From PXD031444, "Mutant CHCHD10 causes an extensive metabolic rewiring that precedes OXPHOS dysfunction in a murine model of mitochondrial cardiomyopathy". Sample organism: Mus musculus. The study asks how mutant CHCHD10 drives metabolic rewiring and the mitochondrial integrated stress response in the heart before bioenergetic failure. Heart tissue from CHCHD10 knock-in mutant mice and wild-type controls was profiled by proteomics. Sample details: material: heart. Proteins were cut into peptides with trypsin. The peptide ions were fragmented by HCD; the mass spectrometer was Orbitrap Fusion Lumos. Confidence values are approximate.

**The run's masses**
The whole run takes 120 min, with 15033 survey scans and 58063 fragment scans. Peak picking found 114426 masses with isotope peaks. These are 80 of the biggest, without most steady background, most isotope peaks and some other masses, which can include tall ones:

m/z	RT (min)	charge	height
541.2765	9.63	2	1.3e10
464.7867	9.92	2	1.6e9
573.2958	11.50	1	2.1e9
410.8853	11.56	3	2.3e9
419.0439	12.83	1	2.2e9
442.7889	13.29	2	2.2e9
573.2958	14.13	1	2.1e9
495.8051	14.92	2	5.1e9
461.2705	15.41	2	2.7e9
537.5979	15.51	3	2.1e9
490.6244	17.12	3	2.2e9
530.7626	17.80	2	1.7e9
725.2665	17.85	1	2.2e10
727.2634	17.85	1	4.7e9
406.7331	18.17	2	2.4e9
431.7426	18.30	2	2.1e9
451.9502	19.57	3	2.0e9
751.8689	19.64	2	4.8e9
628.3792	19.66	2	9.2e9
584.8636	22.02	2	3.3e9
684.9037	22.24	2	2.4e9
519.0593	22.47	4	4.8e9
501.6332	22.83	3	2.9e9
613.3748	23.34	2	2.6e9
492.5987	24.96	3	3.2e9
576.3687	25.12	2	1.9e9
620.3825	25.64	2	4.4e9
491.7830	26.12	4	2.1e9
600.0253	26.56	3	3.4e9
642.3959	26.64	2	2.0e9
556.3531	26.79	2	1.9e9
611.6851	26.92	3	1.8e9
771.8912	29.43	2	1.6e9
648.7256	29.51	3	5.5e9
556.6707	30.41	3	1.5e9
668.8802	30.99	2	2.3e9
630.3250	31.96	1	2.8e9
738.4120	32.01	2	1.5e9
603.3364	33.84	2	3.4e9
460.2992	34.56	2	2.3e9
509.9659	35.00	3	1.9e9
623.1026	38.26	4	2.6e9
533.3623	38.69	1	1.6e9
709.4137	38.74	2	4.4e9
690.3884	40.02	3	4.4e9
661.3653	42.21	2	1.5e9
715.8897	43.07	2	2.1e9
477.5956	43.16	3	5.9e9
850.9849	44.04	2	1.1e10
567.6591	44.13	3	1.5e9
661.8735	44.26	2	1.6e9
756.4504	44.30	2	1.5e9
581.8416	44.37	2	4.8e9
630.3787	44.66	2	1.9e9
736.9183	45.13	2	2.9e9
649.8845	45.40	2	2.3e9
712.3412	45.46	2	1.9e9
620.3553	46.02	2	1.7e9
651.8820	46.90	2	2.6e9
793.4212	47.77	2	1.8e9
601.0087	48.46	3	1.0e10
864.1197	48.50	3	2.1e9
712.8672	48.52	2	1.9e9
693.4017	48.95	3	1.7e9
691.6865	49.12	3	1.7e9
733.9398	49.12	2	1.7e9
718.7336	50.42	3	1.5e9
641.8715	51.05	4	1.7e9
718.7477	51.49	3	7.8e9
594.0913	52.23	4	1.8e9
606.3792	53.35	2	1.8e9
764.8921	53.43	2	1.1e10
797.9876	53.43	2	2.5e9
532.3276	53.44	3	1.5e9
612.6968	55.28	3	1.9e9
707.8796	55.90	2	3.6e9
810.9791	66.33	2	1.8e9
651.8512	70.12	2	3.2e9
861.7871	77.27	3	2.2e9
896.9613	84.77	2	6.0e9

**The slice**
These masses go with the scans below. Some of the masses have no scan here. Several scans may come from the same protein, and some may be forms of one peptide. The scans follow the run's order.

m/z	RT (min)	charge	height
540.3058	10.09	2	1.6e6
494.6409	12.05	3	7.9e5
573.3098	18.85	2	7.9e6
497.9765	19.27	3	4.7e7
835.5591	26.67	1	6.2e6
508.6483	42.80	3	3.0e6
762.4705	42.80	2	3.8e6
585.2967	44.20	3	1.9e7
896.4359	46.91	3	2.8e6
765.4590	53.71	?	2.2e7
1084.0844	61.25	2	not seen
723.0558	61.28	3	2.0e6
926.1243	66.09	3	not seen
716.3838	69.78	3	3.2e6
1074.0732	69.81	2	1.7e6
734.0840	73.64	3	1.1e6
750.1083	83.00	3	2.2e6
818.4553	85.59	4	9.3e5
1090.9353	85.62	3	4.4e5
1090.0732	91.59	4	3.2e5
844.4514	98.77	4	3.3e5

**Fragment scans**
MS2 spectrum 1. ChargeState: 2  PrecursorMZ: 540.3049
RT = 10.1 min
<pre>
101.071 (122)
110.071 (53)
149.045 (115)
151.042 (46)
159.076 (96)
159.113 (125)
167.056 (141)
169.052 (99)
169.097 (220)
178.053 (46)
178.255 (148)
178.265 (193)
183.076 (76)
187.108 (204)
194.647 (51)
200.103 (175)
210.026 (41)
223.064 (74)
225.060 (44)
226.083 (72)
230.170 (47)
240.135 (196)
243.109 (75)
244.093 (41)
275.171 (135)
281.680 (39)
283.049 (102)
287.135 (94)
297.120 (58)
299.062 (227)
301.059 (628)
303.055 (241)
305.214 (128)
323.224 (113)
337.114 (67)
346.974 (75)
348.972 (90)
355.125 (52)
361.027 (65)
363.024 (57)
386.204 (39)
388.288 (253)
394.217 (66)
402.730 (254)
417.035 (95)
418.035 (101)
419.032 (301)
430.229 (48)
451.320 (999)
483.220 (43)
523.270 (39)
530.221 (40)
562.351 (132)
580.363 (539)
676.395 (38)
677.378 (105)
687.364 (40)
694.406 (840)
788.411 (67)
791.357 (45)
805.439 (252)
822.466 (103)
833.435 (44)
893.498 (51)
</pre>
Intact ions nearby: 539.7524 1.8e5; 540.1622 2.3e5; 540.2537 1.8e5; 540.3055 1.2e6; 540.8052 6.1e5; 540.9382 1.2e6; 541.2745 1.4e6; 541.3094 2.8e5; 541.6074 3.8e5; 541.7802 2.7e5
Top hit: VSAQNEK(tmtpro)
Est. probability: 99%
Runners-up: -
Fragment ions:
| m/z | ion |
|---|---|
| 101.071 | imm Q |
| 159.076 | internal-SA |
| 159.113 | a(2) |
| 169.097 | b(2)-H2O |
| 187.108 | b(2) |
| 200.103 | internal-AQ |
| 226.083 | internal-NE-H2O |
| 240.135 | b(3)-H2O |
| 243.109 | internal-QN |
| 244.093 | internal-NE |
| 287.135 | internal-SAQ |
| 305.214 | tag ion |
| 386.204 | b(4) |
| 402.730 | y(4)-H2O²⁺ |
| 451.320 | y(1) |
| 483.220 | b(5)-NH3 |
| 562.351 | y(2)-H2O |
| 580.363 | y(2) |
| 676.395 | y(3)-H2O |
| 677.378 | y(3)-NH3 |
| 694.406 | y(3) |
| 805.439 | y(4)-NH3 |
| 822.466 | y(4) |
| 893.498 | y(5) |

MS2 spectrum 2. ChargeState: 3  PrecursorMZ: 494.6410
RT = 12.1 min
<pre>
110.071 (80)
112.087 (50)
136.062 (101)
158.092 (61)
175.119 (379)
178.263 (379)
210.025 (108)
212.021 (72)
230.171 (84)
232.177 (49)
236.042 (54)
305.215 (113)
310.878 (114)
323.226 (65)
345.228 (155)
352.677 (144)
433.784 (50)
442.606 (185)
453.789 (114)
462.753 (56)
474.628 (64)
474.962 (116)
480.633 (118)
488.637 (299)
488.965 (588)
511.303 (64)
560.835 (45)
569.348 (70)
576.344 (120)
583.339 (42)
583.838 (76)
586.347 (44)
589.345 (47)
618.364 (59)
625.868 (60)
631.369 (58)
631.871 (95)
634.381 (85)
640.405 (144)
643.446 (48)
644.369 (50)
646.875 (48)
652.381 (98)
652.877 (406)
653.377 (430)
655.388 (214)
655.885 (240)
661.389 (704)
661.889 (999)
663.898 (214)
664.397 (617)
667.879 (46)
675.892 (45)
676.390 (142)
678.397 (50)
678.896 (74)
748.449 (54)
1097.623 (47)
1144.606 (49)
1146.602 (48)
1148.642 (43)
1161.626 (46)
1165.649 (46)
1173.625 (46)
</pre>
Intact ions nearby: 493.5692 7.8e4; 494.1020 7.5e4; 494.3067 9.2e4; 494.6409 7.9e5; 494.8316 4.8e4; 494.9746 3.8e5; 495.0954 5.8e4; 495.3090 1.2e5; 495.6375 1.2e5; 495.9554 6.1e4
Top hit: (tmtpro)-RDK(tmtpro)EGIR
Est. probability: 90%
Runners-up: -
Fragment ions:
| m/z | ion |
|---|---|
| 112.087 | imm R-NH3 |
| 158.092 | y(1)-NH3 |
| 175.119 | y(1) |
| 305.215 | tag ion |
| 345.228 | y(3) |
| 453.789 | y(5)²⁺ |
| 488.637 | p-H2O³⁺ |
| 488.965 | p-NH3³⁺ |
| 511.303 | y(6)²⁺ |
| 560.835 | b(4)-NH3²⁺ |
| 569.348 | b(4)²⁺ |
| 576.344 | b(2) |
| 589.345 | b(5)-NH3²⁺ |

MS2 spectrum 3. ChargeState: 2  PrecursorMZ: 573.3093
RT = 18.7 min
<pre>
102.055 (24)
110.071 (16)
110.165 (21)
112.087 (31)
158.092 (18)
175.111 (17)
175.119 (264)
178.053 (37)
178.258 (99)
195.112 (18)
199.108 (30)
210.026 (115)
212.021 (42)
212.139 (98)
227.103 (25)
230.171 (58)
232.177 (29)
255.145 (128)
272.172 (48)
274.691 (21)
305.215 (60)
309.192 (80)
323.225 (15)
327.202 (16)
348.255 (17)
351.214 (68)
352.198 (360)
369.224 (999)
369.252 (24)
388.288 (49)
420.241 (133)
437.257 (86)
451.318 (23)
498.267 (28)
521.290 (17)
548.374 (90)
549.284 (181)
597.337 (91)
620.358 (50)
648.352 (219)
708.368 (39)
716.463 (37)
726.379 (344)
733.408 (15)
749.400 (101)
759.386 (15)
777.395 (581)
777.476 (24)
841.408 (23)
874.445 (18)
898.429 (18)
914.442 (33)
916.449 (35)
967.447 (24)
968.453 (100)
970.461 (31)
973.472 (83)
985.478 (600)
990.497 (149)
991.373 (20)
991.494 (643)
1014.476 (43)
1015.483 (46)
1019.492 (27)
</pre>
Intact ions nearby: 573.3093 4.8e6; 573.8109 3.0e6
Top hit: (tmtpro)-DEVEPPR
Est. probability: 99%
Runners-up: -
Fragment ions:
| m/z | ion |
|---|---|
| 102.055 | imm E |
| 112.087 | imm R-NH3 |
| 158.092 | y(1)-NH3 |
| 175.119 | y(1) |
| 195.112 | internal-PP |
| 199.108 | internal-EP-CO |
| 227.103 | internal-EP |
| 255.145 | y(2)-NH3 |
| 272.172 | y(2) |
| 305.215 | tag ion |
| 351.214 | y(3)-H2O |
| 352.198 | y(3)-NH3 |
| 369.224 | y(3) |
| 420.241 | b(1) |
| 498.267 | y(4) |
| 521.290 | a(2) |
| 549.284 | b(2) |
| 597.337 | y(5) |
| 620.358 | a(3) |
| 648.352 | b(3) |
| 708.368 | y(6)-H2O |
| 726.379 | y(6) |
| 749.400 | a(4) |
| 759.386 | b(4)-H2O |
| 777.395 | b(4) |
| 874.445 | b(5) |

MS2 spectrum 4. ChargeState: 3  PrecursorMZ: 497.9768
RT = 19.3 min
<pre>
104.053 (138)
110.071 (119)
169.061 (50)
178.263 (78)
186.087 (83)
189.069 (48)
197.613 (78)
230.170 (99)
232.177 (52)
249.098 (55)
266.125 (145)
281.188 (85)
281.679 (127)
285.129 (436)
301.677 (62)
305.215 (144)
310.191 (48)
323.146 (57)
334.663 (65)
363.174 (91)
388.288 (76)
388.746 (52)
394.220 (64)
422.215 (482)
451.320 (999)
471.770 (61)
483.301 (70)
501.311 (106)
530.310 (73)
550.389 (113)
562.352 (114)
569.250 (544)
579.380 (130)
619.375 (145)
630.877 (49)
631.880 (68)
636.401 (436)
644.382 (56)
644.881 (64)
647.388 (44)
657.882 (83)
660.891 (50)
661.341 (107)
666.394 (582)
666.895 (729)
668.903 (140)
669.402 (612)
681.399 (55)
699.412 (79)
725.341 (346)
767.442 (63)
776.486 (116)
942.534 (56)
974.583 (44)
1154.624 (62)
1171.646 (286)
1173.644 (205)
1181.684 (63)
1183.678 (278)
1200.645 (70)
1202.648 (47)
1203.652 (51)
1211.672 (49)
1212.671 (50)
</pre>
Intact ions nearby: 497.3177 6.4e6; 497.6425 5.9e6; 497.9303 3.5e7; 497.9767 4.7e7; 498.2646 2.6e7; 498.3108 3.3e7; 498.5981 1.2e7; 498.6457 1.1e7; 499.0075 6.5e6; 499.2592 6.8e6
Top hit: (tmtpro)-GRPTPEVK(tmtpro)
Est. probability: 98%
Runners-up: -
Fragment ions:
| m/z | ion |
|---|---|
| 305.215 | tag ion |
| 388.746 | y(4)²⁺ |
| 451.320 | y(1) |
| 471.770 | b(6)²⁺ |
| 501.311 | b(2)-NH3 |
| 550.389 | y(2) |
| 699.412 | b(4)-NH3 |
| 776.486 | y(4) |
| 942.534 | b(6) |
| 974.583 | y(6) |

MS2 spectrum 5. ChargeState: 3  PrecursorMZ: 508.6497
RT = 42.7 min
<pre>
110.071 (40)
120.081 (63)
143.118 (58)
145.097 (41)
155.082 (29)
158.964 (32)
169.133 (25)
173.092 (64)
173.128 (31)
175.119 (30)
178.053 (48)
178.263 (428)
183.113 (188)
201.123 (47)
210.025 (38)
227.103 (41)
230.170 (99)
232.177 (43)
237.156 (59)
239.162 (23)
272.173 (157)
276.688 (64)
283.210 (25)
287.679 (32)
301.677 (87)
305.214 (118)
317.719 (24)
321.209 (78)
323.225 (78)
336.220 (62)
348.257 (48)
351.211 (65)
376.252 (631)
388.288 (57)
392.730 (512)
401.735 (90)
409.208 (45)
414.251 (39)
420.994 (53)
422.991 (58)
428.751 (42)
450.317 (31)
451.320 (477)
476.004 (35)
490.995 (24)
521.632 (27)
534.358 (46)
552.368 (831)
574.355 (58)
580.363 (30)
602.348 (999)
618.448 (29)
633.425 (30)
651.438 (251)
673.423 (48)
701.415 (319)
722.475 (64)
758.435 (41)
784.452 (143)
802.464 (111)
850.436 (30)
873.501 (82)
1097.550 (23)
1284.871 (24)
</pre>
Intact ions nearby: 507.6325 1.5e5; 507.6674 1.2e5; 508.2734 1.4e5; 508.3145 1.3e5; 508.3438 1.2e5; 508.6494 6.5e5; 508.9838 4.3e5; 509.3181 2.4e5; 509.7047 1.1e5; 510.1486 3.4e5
Top hit: (tmtpro)-APEVTAVTK(tmtpro)
Est. probability: 99%
Runners-up: -
Fragment ions:
| m/z | ion |
|---|---|
| 145.097 | internal-TA-CO |
| 155.082 | internal-TA-H2O |
| 173.092 | internal-TA |
| 173.128 | internal-VT-CO |
| 183.113 | internal-VT-H2O |
| 201.123 | internal-VT |
| 227.103 | internal-PE |
| 276.688 | y(2)²⁺ |
| 305.214 | tag ion |
| 348.257 | a(1) |
| 376.252 | b(1) |
| 451.320 | y(1) |
| 534.358 | y(2)-H2O |
| 552.368 | y(2) |
| 574.355 | a(3) |
| 602.348 | b(3) |
| 633.425 | y(3)-H2O |
| 651.438 | y(3) |
| 673.423 | a(4) |
| 701.415 | b(4) |
| 722.475 | y(4) |
| 784.452 | b(5)-H2O |
| 802.464 | b(5) |
| 873.501 | b(6) |

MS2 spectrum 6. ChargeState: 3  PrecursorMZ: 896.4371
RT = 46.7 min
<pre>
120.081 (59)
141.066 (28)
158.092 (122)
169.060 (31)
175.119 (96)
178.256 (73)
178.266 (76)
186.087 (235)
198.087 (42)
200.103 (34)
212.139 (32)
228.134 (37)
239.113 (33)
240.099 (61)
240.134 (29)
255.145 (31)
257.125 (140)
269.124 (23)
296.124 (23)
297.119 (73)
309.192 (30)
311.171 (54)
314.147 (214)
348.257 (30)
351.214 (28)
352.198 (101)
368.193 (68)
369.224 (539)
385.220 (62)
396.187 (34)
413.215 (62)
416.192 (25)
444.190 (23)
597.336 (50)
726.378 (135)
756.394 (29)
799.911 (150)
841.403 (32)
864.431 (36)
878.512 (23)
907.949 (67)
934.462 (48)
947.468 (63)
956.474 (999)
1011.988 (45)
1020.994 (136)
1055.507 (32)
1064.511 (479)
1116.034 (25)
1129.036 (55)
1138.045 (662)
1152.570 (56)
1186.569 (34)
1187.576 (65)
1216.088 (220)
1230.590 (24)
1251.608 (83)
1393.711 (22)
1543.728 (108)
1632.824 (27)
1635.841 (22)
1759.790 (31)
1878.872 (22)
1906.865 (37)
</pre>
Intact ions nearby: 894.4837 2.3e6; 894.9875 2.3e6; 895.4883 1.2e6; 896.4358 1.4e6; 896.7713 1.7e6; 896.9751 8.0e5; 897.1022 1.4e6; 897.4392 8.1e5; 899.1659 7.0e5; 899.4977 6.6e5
Against scan 3, this peptide measures about 1541.69 Da heavier. Shared peaks include that scan's y(1), y(3), y(5) and y(6).
Top hit: NAAGVFSEPSESTGAITARDEVEPPR
Est. probability: 99%
Runners-up: -
Fragment ions:
| m/z | ion |
|---|---|
| 120.081 | imm F |
| 158.092 | a(2) |
| 169.060 | b(2)-NH3 |
| 175.119 | y(1) |
| 186.087 | b(2) |
| 200.103 | internal-AAG |
| 228.134 | internal-AGV |
| 239.113 | b(3)-H2O |
| 240.099 | b(3)-NH3 |
| 255.145 | y(2)-NH3 |
| 257.125 | b(3) |
| 297.119 | b(4)-NH3 |
| 314.147 | b(4) |
| 351.214 | y(3)-H2O |
| 352.198 | y(3)-NH3 |
| 369.224 | y(3) |
| 385.220 | a(5) |
| 396.187 | b(5)-NH3 |
| 413.215 | b(5) |
| 597.336 | y(5) |
| 726.378 | y(6) |
| 756.394 | y(14)²⁺ |
| 799.911 | y(15)²⁺ |
| 841.403 | y(7) |
| 864.431 | y(16)²⁺ |
| 907.949 | y(17)²⁺ |
| 947.468 | y(18)-H2O²⁺ |
| 956.474 | y(18)²⁺ |
| 1011.988 | y(19)-H2O²⁺ |
| 1020.994 | y(19)²⁺ |
| 1055.507 | y(20)-H2O²⁺ |
| 1064.511 | y(20)²⁺ |
| 1129.036 | y(21)-H2O²⁺ |
| 1138.045 | y(21)²⁺ |
| 1152.570 | y(10)-NH3 |
| 1187.576 | y(22)²⁺ |
| 1216.088 | y(23)²⁺ |
| 1251.608 | y(24)²⁺ |
| 1393.711 | y(13)-NH3 |

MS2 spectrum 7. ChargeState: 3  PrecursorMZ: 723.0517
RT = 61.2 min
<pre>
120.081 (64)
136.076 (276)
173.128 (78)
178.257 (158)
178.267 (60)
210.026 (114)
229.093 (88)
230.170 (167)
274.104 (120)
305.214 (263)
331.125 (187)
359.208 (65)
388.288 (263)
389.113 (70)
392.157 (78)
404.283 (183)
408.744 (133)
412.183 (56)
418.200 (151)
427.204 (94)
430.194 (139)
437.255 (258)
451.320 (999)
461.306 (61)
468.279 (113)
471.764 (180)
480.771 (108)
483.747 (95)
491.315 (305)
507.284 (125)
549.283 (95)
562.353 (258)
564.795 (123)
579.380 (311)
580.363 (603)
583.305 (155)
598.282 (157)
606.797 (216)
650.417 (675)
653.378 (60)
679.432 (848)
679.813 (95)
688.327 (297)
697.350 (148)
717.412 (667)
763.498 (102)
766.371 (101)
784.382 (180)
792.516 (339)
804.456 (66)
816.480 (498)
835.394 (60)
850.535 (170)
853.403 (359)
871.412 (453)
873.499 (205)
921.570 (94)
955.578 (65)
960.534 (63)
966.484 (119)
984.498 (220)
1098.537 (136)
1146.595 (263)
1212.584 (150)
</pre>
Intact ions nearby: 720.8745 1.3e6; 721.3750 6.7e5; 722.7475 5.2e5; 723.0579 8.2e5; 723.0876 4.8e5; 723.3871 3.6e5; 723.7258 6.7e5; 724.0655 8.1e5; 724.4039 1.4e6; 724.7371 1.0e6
Top hit: (tmtpro)-YDGGSSINNYIVEK(tmtpro)
Est. probability: 90%
Runners-up: -
Fragment ions:
| m/z | ion |
|---|---|
| 136.076 | imm Y |
| 229.093 | internal-NN |
| 305.214 | tag ion |
| 392.157 | internal-NNY |
| 451.320 | y(1) |
| 468.279 | b(1) |
| 562.353 | y(2)-H2O |
| 580.363 | y(2) |
| 583.305 | b(2) |
| 679.432 | y(3) |
| 697.350 | b(4) |
| 766.371 | b(5)-H2O |
| 784.382 | b(5) |
| 792.516 | y(4) |
| 853.403 | b(6)-H2O |
| 871.412 | b(6) |
| 955.578 | y(5) |
| 966.484 | b(7)-H2O |
| 984.498 | b(7) |
| 1098.537 | b(8) |
| 1212.584 | b(9) |

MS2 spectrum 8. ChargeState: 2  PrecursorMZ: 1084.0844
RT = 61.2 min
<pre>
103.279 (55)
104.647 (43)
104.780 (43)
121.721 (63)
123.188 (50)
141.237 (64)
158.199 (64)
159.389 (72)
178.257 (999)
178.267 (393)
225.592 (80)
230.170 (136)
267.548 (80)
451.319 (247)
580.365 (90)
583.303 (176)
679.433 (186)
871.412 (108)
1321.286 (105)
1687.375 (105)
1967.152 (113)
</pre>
The same neutral mass as scan 7, at another charge and at about the same time. The peaks in common include scan 7's b(2), b(6), y(1), y(2) and y(3).
Top hit: (tmtpro)-YDGGSSINNYIVEK(tmtpro)
Est. probability: 90%
Runners-up: -
Fragment ions:
| m/z | ion |
|---|---|
| 451.319 | y(1) |
| 580.365 | y(2) |
| 583.303 | b(2) |
| 679.433 | y(3) |
| 871.412 | b(6) |

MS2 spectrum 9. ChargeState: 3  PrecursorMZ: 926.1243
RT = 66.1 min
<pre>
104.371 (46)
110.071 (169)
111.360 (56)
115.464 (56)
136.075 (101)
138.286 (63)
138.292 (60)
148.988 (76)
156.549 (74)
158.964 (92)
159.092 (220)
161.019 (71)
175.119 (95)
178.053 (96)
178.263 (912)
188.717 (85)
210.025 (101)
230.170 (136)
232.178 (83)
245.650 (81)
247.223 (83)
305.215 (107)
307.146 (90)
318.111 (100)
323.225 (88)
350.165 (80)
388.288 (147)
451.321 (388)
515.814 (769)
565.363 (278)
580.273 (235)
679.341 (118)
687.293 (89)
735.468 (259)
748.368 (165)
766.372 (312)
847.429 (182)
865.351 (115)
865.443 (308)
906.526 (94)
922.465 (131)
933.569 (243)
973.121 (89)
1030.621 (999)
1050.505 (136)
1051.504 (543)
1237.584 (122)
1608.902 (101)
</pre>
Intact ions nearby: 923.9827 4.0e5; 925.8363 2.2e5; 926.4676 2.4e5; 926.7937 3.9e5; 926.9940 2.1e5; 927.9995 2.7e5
Top hit: (tmtpro)-C(cam)DVSVGEWTM(ox)C(cam)TPPTGINK(tmtpro)
Est. probability: 99%
Runners-up: -
Fragment ions:
| m/z | ion |
|---|---|
| 159.092 | imm W |
| 305.215 | tag ion |
| 451.321 | y(1) |
| 515.814 | y(7)²⁺ |
| 565.363 | y(2) |
| 580.273 | b(2) |
| 679.341 | b(3) |
| 735.468 | y(4) |
| 748.368 | b(4)-H2O |
| 766.372 | b(4) |
| 847.429 | b(5)-H2O |
| 865.443 | b(5) |
| 922.465 | b(6) |
| 933.569 | y(6) |
| 1030.621 | y(7) |
| 1051.504 | b(7) |
| 1237.584 | b(8) |

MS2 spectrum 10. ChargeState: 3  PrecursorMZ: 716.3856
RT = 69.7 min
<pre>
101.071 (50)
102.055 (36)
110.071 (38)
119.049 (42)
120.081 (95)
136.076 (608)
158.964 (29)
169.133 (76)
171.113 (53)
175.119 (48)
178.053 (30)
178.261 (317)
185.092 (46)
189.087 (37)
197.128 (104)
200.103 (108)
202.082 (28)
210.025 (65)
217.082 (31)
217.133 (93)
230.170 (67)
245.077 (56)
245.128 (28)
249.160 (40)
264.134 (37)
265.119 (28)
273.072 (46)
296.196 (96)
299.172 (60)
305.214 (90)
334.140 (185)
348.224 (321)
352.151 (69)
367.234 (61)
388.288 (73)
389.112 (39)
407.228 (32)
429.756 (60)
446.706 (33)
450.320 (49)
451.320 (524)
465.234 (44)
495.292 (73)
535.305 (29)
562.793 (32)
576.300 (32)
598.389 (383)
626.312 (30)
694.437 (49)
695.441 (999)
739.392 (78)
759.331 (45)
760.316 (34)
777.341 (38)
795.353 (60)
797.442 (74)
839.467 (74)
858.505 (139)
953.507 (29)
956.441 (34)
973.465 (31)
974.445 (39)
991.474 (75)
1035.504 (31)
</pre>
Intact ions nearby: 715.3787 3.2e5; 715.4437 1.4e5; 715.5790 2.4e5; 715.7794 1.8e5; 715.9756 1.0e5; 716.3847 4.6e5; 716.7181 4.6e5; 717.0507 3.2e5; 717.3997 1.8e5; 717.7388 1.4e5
Top hit: STYLNSEPVVAQYPFK(tmtpro)
Est. probability: 99%
Runners-up: -
Fragment ions:
| m/z | ion |
|---|---|
| 101.071 | imm Q |
| 102.055 | imm E |
| 120.081 | imm F |
| 136.076 | imm Y |
| 169.133 | internal-PV-CO |
| 171.113 | internal-VA |
| 189.087 | b(2) |
| 197.128 | internal-PV |
| 200.103 | internal-AQ |
| 202.082 | internal-NS |
| 217.082 | internal-SE |
| 217.133 | internal-PF-CO |
| 245.128 | internal-PF |
| 265.119 | internal-TY |
| 296.196 | internal-PVV |
| 299.172 | internal-VAQ |
| 305.214 | tag ion |
| 334.140 | b(3)-H2O |
| 348.224 | y(3)²⁺ |
| 352.151 | b(3) |
| 367.234 | internal-PVVA |
| 429.756 | y(4)²⁺ |
| 451.320 | y(1) |
| 465.234 | b(4) |
| 495.292 | internal-PVVAQ |
| 598.389 | y(2) |
| 695.441 | y(3) |
| 777.341 | b(7)-H2O |
| 795.353 | b(7) |
| 858.505 | y(4) |
| 973.465 | b(9)-H2O |
| 974.445 | b(9)-NH3 |
| 991.474 | b(9) |

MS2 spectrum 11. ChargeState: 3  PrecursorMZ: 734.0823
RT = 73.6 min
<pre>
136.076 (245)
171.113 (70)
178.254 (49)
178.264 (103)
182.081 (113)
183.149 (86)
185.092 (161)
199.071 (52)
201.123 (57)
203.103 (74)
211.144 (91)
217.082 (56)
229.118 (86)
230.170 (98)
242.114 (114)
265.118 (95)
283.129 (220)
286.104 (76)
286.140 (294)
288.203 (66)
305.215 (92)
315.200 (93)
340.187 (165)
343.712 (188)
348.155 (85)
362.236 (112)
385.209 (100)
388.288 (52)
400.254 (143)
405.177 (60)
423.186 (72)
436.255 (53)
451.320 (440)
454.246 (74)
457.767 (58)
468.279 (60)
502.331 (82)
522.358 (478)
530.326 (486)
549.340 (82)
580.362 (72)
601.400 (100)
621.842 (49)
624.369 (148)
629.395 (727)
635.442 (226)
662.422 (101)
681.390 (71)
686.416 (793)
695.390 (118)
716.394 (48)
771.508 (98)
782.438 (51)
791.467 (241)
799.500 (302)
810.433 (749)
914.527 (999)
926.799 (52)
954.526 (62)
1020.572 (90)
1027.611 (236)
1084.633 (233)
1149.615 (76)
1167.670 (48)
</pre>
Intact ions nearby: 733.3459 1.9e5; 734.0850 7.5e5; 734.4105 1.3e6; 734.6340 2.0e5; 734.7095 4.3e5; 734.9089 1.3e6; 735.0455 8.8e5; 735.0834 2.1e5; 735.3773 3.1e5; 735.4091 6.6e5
Top hit: (tmtpro)-YGVGEPLESESLIAK(tmtpro)
Est. probability: 99%
Runners-up: -
Fragment ions:
| m/z | ion |
|---|---|
| 136.076 | imm Y |
| 286.140 | internal-VGE |
| 305.215 | tag ion |
| 340.187 | internal-EPL |
| 451.320 | y(1) |
| 468.279 | b(1) |
| 522.358 | y(2) |
| 624.369 | b(3) |
| 635.442 | y(3) |
| 681.390 | b(4) |
| 782.438 | a(5) |
| 810.433 | b(5) |
| 1020.572 | b(7) |
| 1149.615 | b(8) |
Probably co-isolated: (tmtpro)-MLLEYTDSSYDEK(tmtpro)/3 at m/z 734.71, with b(2) 549.340, y(2) 580.362, b(3) 662.422, y(3) 695.390, b(4) 791.467, b(5) 954.526

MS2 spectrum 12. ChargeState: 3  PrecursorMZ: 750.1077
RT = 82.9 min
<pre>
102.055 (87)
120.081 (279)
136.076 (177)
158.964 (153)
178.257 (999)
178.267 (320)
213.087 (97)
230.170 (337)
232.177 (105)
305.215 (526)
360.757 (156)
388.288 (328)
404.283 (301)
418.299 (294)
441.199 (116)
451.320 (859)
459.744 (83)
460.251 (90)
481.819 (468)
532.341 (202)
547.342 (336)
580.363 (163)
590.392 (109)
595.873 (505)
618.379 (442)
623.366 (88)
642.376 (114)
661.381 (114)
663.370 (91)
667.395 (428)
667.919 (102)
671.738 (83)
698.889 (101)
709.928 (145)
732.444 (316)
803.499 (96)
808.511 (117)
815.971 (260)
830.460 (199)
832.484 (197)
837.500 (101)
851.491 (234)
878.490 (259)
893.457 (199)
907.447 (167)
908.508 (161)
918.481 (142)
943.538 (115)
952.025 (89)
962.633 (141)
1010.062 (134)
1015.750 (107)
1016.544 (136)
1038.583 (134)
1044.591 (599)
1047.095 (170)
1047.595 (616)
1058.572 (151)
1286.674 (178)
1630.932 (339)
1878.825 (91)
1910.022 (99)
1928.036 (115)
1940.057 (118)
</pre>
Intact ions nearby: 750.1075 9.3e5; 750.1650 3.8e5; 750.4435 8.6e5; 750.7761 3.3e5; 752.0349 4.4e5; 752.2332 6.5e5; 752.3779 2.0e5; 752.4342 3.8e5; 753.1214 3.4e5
Top hit: (tmtpro)-LEAPDIDLDLELRK(tmtpro)
Est. probability: 99%
Runners-up: -
Fragment ions:
| m/z | ion |
|---|---|
| 102.055 | imm E |
| 305.215 | tag ion |
| 360.757 | y(3)²⁺ |
| 418.299 | b(1) |
| 441.199 | internal-PDID |
| 451.320 | y(1) |
| 481.819 | y(5)²⁺ |
| 547.342 | b(2) |
| 595.873 | y(7)²⁺ |
| 618.379 | b(3) |
| 709.928 | y(9)²⁺ |
| 815.971 | y(11)²⁺ |
| 830.460 | b(5) |
| 851.491 | y(12)²⁺ |
| 943.538 | b(6) |
| 962.633 | y(5) |
| 1058.572 | b(7) |
| 1286.674 | b(9) |
| 1630.932 | y(11) |

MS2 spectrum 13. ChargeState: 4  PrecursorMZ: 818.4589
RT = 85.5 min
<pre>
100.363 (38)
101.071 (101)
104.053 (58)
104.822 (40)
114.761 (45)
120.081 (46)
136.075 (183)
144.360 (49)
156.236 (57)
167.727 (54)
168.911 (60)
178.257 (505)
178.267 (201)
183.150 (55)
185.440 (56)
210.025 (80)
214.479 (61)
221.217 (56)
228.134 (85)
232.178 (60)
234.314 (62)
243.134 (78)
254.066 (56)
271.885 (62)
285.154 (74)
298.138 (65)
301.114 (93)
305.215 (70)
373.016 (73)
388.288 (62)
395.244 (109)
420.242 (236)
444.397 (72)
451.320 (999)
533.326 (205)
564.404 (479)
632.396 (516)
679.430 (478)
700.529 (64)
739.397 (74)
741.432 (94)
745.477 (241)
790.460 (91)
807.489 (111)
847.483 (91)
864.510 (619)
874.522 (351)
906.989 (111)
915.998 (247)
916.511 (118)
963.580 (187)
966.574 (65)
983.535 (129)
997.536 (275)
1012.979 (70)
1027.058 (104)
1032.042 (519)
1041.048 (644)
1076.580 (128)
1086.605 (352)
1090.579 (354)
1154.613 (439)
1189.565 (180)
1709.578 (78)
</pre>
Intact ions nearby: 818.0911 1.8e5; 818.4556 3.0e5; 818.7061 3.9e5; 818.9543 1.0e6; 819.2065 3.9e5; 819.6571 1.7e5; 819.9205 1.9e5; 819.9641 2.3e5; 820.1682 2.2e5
Top hit: (tmtpro)-DLVIEPDVRPAFSSYSVQVGQDLK(tmtpro)
Est. probability: 90%
Runners-up: -
Fragment ions:
| m/z | ion |
|---|---|
| 101.071 | imm Q |
| 120.081 | imm F |
| 136.075 | imm Y |
| 228.134 | internal-VQ |
| 243.134 | internal-IE |
| 285.154 | internal-QVG |
| 301.114 | internal-GQD |
| 305.215 | tag ion |
| 395.244 | y(4)-H2O²⁺ |
| 420.242 | b(1) |
| 451.320 | y(1) |
| 533.326 | b(2) |
| 564.404 | y(2) |
| 632.396 | b(3) |
| 679.430 | y(3) |
| 745.477 | b(4) |
| 790.460 | y(4)-NH3 |
| 807.489 | y(4) |
| 847.483 | y(5)-NH3 |
| 864.510 | y(5) |
| 874.522 | b(5) |
| 906.989 | b(14)-H2O²⁺ |
| 915.998 | b(14)²⁺ |
| 963.580 | y(6) |
| 997.536 | b(15)²⁺ |
| 1032.042 | b(16)-H2O²⁺ |
| 1041.048 | b(16)²⁺ |
| 1086.605 | b(7) |
| 1090.579 | b(17)²⁺ |
| 1154.613 | b(18)²⁺ |

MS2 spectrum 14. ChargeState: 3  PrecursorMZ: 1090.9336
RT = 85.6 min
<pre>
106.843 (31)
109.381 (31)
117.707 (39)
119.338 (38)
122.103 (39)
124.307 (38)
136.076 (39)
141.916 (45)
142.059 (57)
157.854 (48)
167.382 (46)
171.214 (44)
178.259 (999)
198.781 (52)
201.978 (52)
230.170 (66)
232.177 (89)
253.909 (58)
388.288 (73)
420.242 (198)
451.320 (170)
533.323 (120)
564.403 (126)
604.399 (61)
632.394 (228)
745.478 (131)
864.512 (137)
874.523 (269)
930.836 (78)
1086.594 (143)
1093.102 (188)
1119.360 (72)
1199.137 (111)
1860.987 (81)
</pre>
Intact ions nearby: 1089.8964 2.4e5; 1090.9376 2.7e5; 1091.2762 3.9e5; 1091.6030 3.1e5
Same neutral mass as scan 13, at another charge and at about the same time. Shared peaks include that scan's b(2), b(3), b(4), b(5), b(7), y(1), y(2) and y(5).
Top hit: (tmtpro)-DLVIEPDVRPAFSSYSVQVGQDLK(tmtpro)
Est. probability: 90%
Runners-up: -
Fragment ions:
| m/z | ion |
|---|---|
| 136.076 | imm Y |
| 420.242 | b(1) |
| 451.320 | y(1) |
| 533.323 | b(2) |
| 564.403 | y(2) |
| 604.399 | a(3) |
| 632.394 | b(3) |
| 745.478 | b(4) |
| 864.512 | y(5) |
| 874.523 | b(5) |
| 1086.594 | b(7) |
| 1093.102 | y(17)²⁺ |
| 1199.137 | y(19)²⁺ |

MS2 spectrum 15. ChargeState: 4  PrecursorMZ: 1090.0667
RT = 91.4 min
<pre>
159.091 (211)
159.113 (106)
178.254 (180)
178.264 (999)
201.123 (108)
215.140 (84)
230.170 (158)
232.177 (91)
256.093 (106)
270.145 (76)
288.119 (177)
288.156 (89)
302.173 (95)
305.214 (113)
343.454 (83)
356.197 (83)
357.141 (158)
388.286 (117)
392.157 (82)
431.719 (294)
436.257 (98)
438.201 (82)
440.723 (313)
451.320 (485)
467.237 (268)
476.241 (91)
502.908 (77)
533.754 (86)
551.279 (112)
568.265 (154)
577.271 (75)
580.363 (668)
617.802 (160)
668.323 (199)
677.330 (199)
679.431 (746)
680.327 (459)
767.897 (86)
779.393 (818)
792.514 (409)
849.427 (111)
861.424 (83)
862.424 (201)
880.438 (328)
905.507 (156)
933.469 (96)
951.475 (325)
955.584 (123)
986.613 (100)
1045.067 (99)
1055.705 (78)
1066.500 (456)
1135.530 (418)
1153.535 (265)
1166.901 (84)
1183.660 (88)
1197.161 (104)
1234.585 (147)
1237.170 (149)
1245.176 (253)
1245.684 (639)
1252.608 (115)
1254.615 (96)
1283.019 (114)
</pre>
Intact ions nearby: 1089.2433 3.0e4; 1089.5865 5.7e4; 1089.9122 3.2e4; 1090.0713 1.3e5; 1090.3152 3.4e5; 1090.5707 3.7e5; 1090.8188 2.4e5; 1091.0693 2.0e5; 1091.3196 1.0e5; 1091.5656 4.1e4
Relative to scan 8, the neutral mass is about 2190.08 Da heavier. The peaks in common include that scan's y(1), y(2) and y(3).
Top hit: (tmtpro)-MDEVTADSVTLSWEPPK(tmtpro)YDGGSSINNYIVEK(tmtpro)
Est. probability: 99%
Runners-up: -
Fragment ions:
| m/z | ion |
|---|---|
| 159.091 | imm W |
| 201.123 | internal-VT |
| 215.140 | internal-TL |
| 270.145 | internal-SVT-H2O |
| 288.119 | internal-TAD |
| 288.156 | internal-SVT |
| 302.173 | internal-TLS |
| 305.214 | tag ion |
| 392.157 | internal-NNY |
| 436.257 | b(1) |
| 451.320 | y(1) |
| 551.279 | b(2) |
| 580.363 | y(2) |
| 679.431 | y(3) |
| 680.327 | b(3) |
| 779.393 | b(4) |
| 792.514 | y(4) |
| 862.424 | b(5)-H2O |
| 880.438 | b(5) |
| 905.507 | internal-PPK(tmtpro)YD |
| 933.469 | b(6)-H2O |
| 951.475 | b(6) |
| 955.584 | y(5) |
| 1066.500 | b(7) |
| 1135.530 | b(8)-H2O |
| 1153.535 | b(8) |
| 1183.660 | y(7) |
| 1234.585 | b(9)-H2O |
| 1245.176 | y(17)²⁺ |
| 1245.684 | y(17)²⁺ isotope |
| 1252.608 | b(9) |

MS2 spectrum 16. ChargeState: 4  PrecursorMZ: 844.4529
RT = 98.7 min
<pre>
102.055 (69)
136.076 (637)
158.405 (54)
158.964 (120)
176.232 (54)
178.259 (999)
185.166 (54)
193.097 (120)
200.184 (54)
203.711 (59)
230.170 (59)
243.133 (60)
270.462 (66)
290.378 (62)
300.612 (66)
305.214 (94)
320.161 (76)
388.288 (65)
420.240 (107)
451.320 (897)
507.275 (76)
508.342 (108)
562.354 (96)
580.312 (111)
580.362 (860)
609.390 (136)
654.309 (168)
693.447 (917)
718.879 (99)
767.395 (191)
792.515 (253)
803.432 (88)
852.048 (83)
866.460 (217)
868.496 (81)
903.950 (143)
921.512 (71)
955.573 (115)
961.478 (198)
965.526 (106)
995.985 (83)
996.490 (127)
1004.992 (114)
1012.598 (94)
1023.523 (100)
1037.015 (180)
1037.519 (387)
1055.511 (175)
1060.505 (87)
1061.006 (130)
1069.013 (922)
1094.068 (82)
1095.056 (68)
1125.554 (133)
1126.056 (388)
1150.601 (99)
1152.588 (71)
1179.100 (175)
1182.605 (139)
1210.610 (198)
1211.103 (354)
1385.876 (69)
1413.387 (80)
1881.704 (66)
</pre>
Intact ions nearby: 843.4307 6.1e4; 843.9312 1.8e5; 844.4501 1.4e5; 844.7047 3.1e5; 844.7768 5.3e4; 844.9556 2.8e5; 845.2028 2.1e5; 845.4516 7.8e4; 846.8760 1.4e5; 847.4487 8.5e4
Top hit: (tmtpro)-DSM(ox)IVVWERPASDGGSEILGYVLEK(tmtpro)
Est. probability: 99%
Runners-up: -
Fragment ions:
| m/z | ion |
|---|---|
| 102.055 | imm E |
| 136.076 | imm Y |
| 243.133 | internal-EI |
| 305.214 | tag ion |
| 320.161 | internal-GYV |
| 420.240 | b(1) |
| 451.320 | y(1) |
| 507.275 | b(2) |
| 562.354 | y(2)-H2O |
| 580.362 | y(2) |
| 654.309 | b(3) |
| 693.447 | y(3) |
| 718.879 | b(9)²⁺ |
| 767.395 | b(4) |
| 792.515 | y(4) |
| 866.460 | b(5) |
| 903.950 | b(13)²⁺ |
| 955.573 | y(5) |
| 965.526 | b(6) |
| 995.985 | b(16)-NH3²⁺ |
| 996.490 | b(16)-NH3²⁺ isotope |
| 1012.598 | y(6) |
| 1060.505 | b(17)-NH3²⁺ |
| 1061.006 | b(17)-NH3²⁺ isotope |
| 1069.013 | b(17)²⁺ |
| 1125.554 | b(18)²⁺ |
| 1210.610 | b(20)²⁺ |
| 1211.103 | b(20)²⁺ isotope |

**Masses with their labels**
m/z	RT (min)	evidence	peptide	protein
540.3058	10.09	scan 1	VSAQNEK(tmtpro)	Ttn
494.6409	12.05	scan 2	(tmtpro)-RDK(tmtpro)EGIR	Ttn (or a close relative)
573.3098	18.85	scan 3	(tmtpro)-DEVEPPR	Ttn
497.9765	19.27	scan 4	(tmtpro)-GRPTPEVK(tmtpro)	Ttn
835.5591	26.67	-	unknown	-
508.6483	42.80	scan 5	(tmtpro)-APEVTAVTK(tmtpro)	Ttn
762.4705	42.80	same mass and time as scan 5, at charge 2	(tmtpro)-APEVTAVTK(tmtpro)	Ttn
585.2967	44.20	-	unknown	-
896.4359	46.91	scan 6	NAAGVFSEPSESTGAITARDEVEPPR	Ttn
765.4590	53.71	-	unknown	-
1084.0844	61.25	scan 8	(tmtpro)-YDGGSSINNYIVEK(tmtpro)	Ttn
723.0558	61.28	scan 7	(tmtpro)-YDGGSSINNYIVEK(tmtpro)	Ttn
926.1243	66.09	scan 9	(tmtpro)-C(cam)DVSVGEWTM(ox)C(cam)TPPTGINK(tmtpro)	Ttn
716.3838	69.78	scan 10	STYLNSEPVVAQYPFK(tmtpro)	Ttn
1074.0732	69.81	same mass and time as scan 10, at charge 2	STYLNSEPVVAQYPFK(tmtpro)	Ttn
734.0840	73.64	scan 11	(tmtpro)-YGVGEPLESESLIAK(tmtpro)	Ttn
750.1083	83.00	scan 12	(tmtpro)-LEAPDIDLDLELRK(tmtpro)	Ttn
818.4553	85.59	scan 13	(tmtpro)-DLVIEPDVRPAFSSYSVQVGQDLK(tmtpro)	Ttn
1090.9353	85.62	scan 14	(tmtpro)-DLVIEPDVRPAFSSYSVQVGQDLK(tmtpro)	Ttn
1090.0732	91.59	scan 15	(tmtpro)-MDEVTADSVTLSWEPPK(tmtpro)YDGGSSINNYIVEK(tmtpro)	Ttn
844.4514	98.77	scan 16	(tmtpro)-DSM(ox)IVVWERPASDGGSEILGYVLEK(tmtpro)	Ttn

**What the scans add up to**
- Scans 1, 2, 3, 4, 5, 6, 7, 8, 9, 10, 11, 12, 13, 14, 15 and 16: 14 peptides of Titin (Ttn, A2ASS6). These scans cover residues 23910-23916, 24039-24069, 24113-24128, 24306-24331, 24506-24520, 24531-24571, 24666-24684, 24726-24739, 24757-24764 and 25014-25037 of its 35213 residues. 1 of the peptides could also come from a close relative.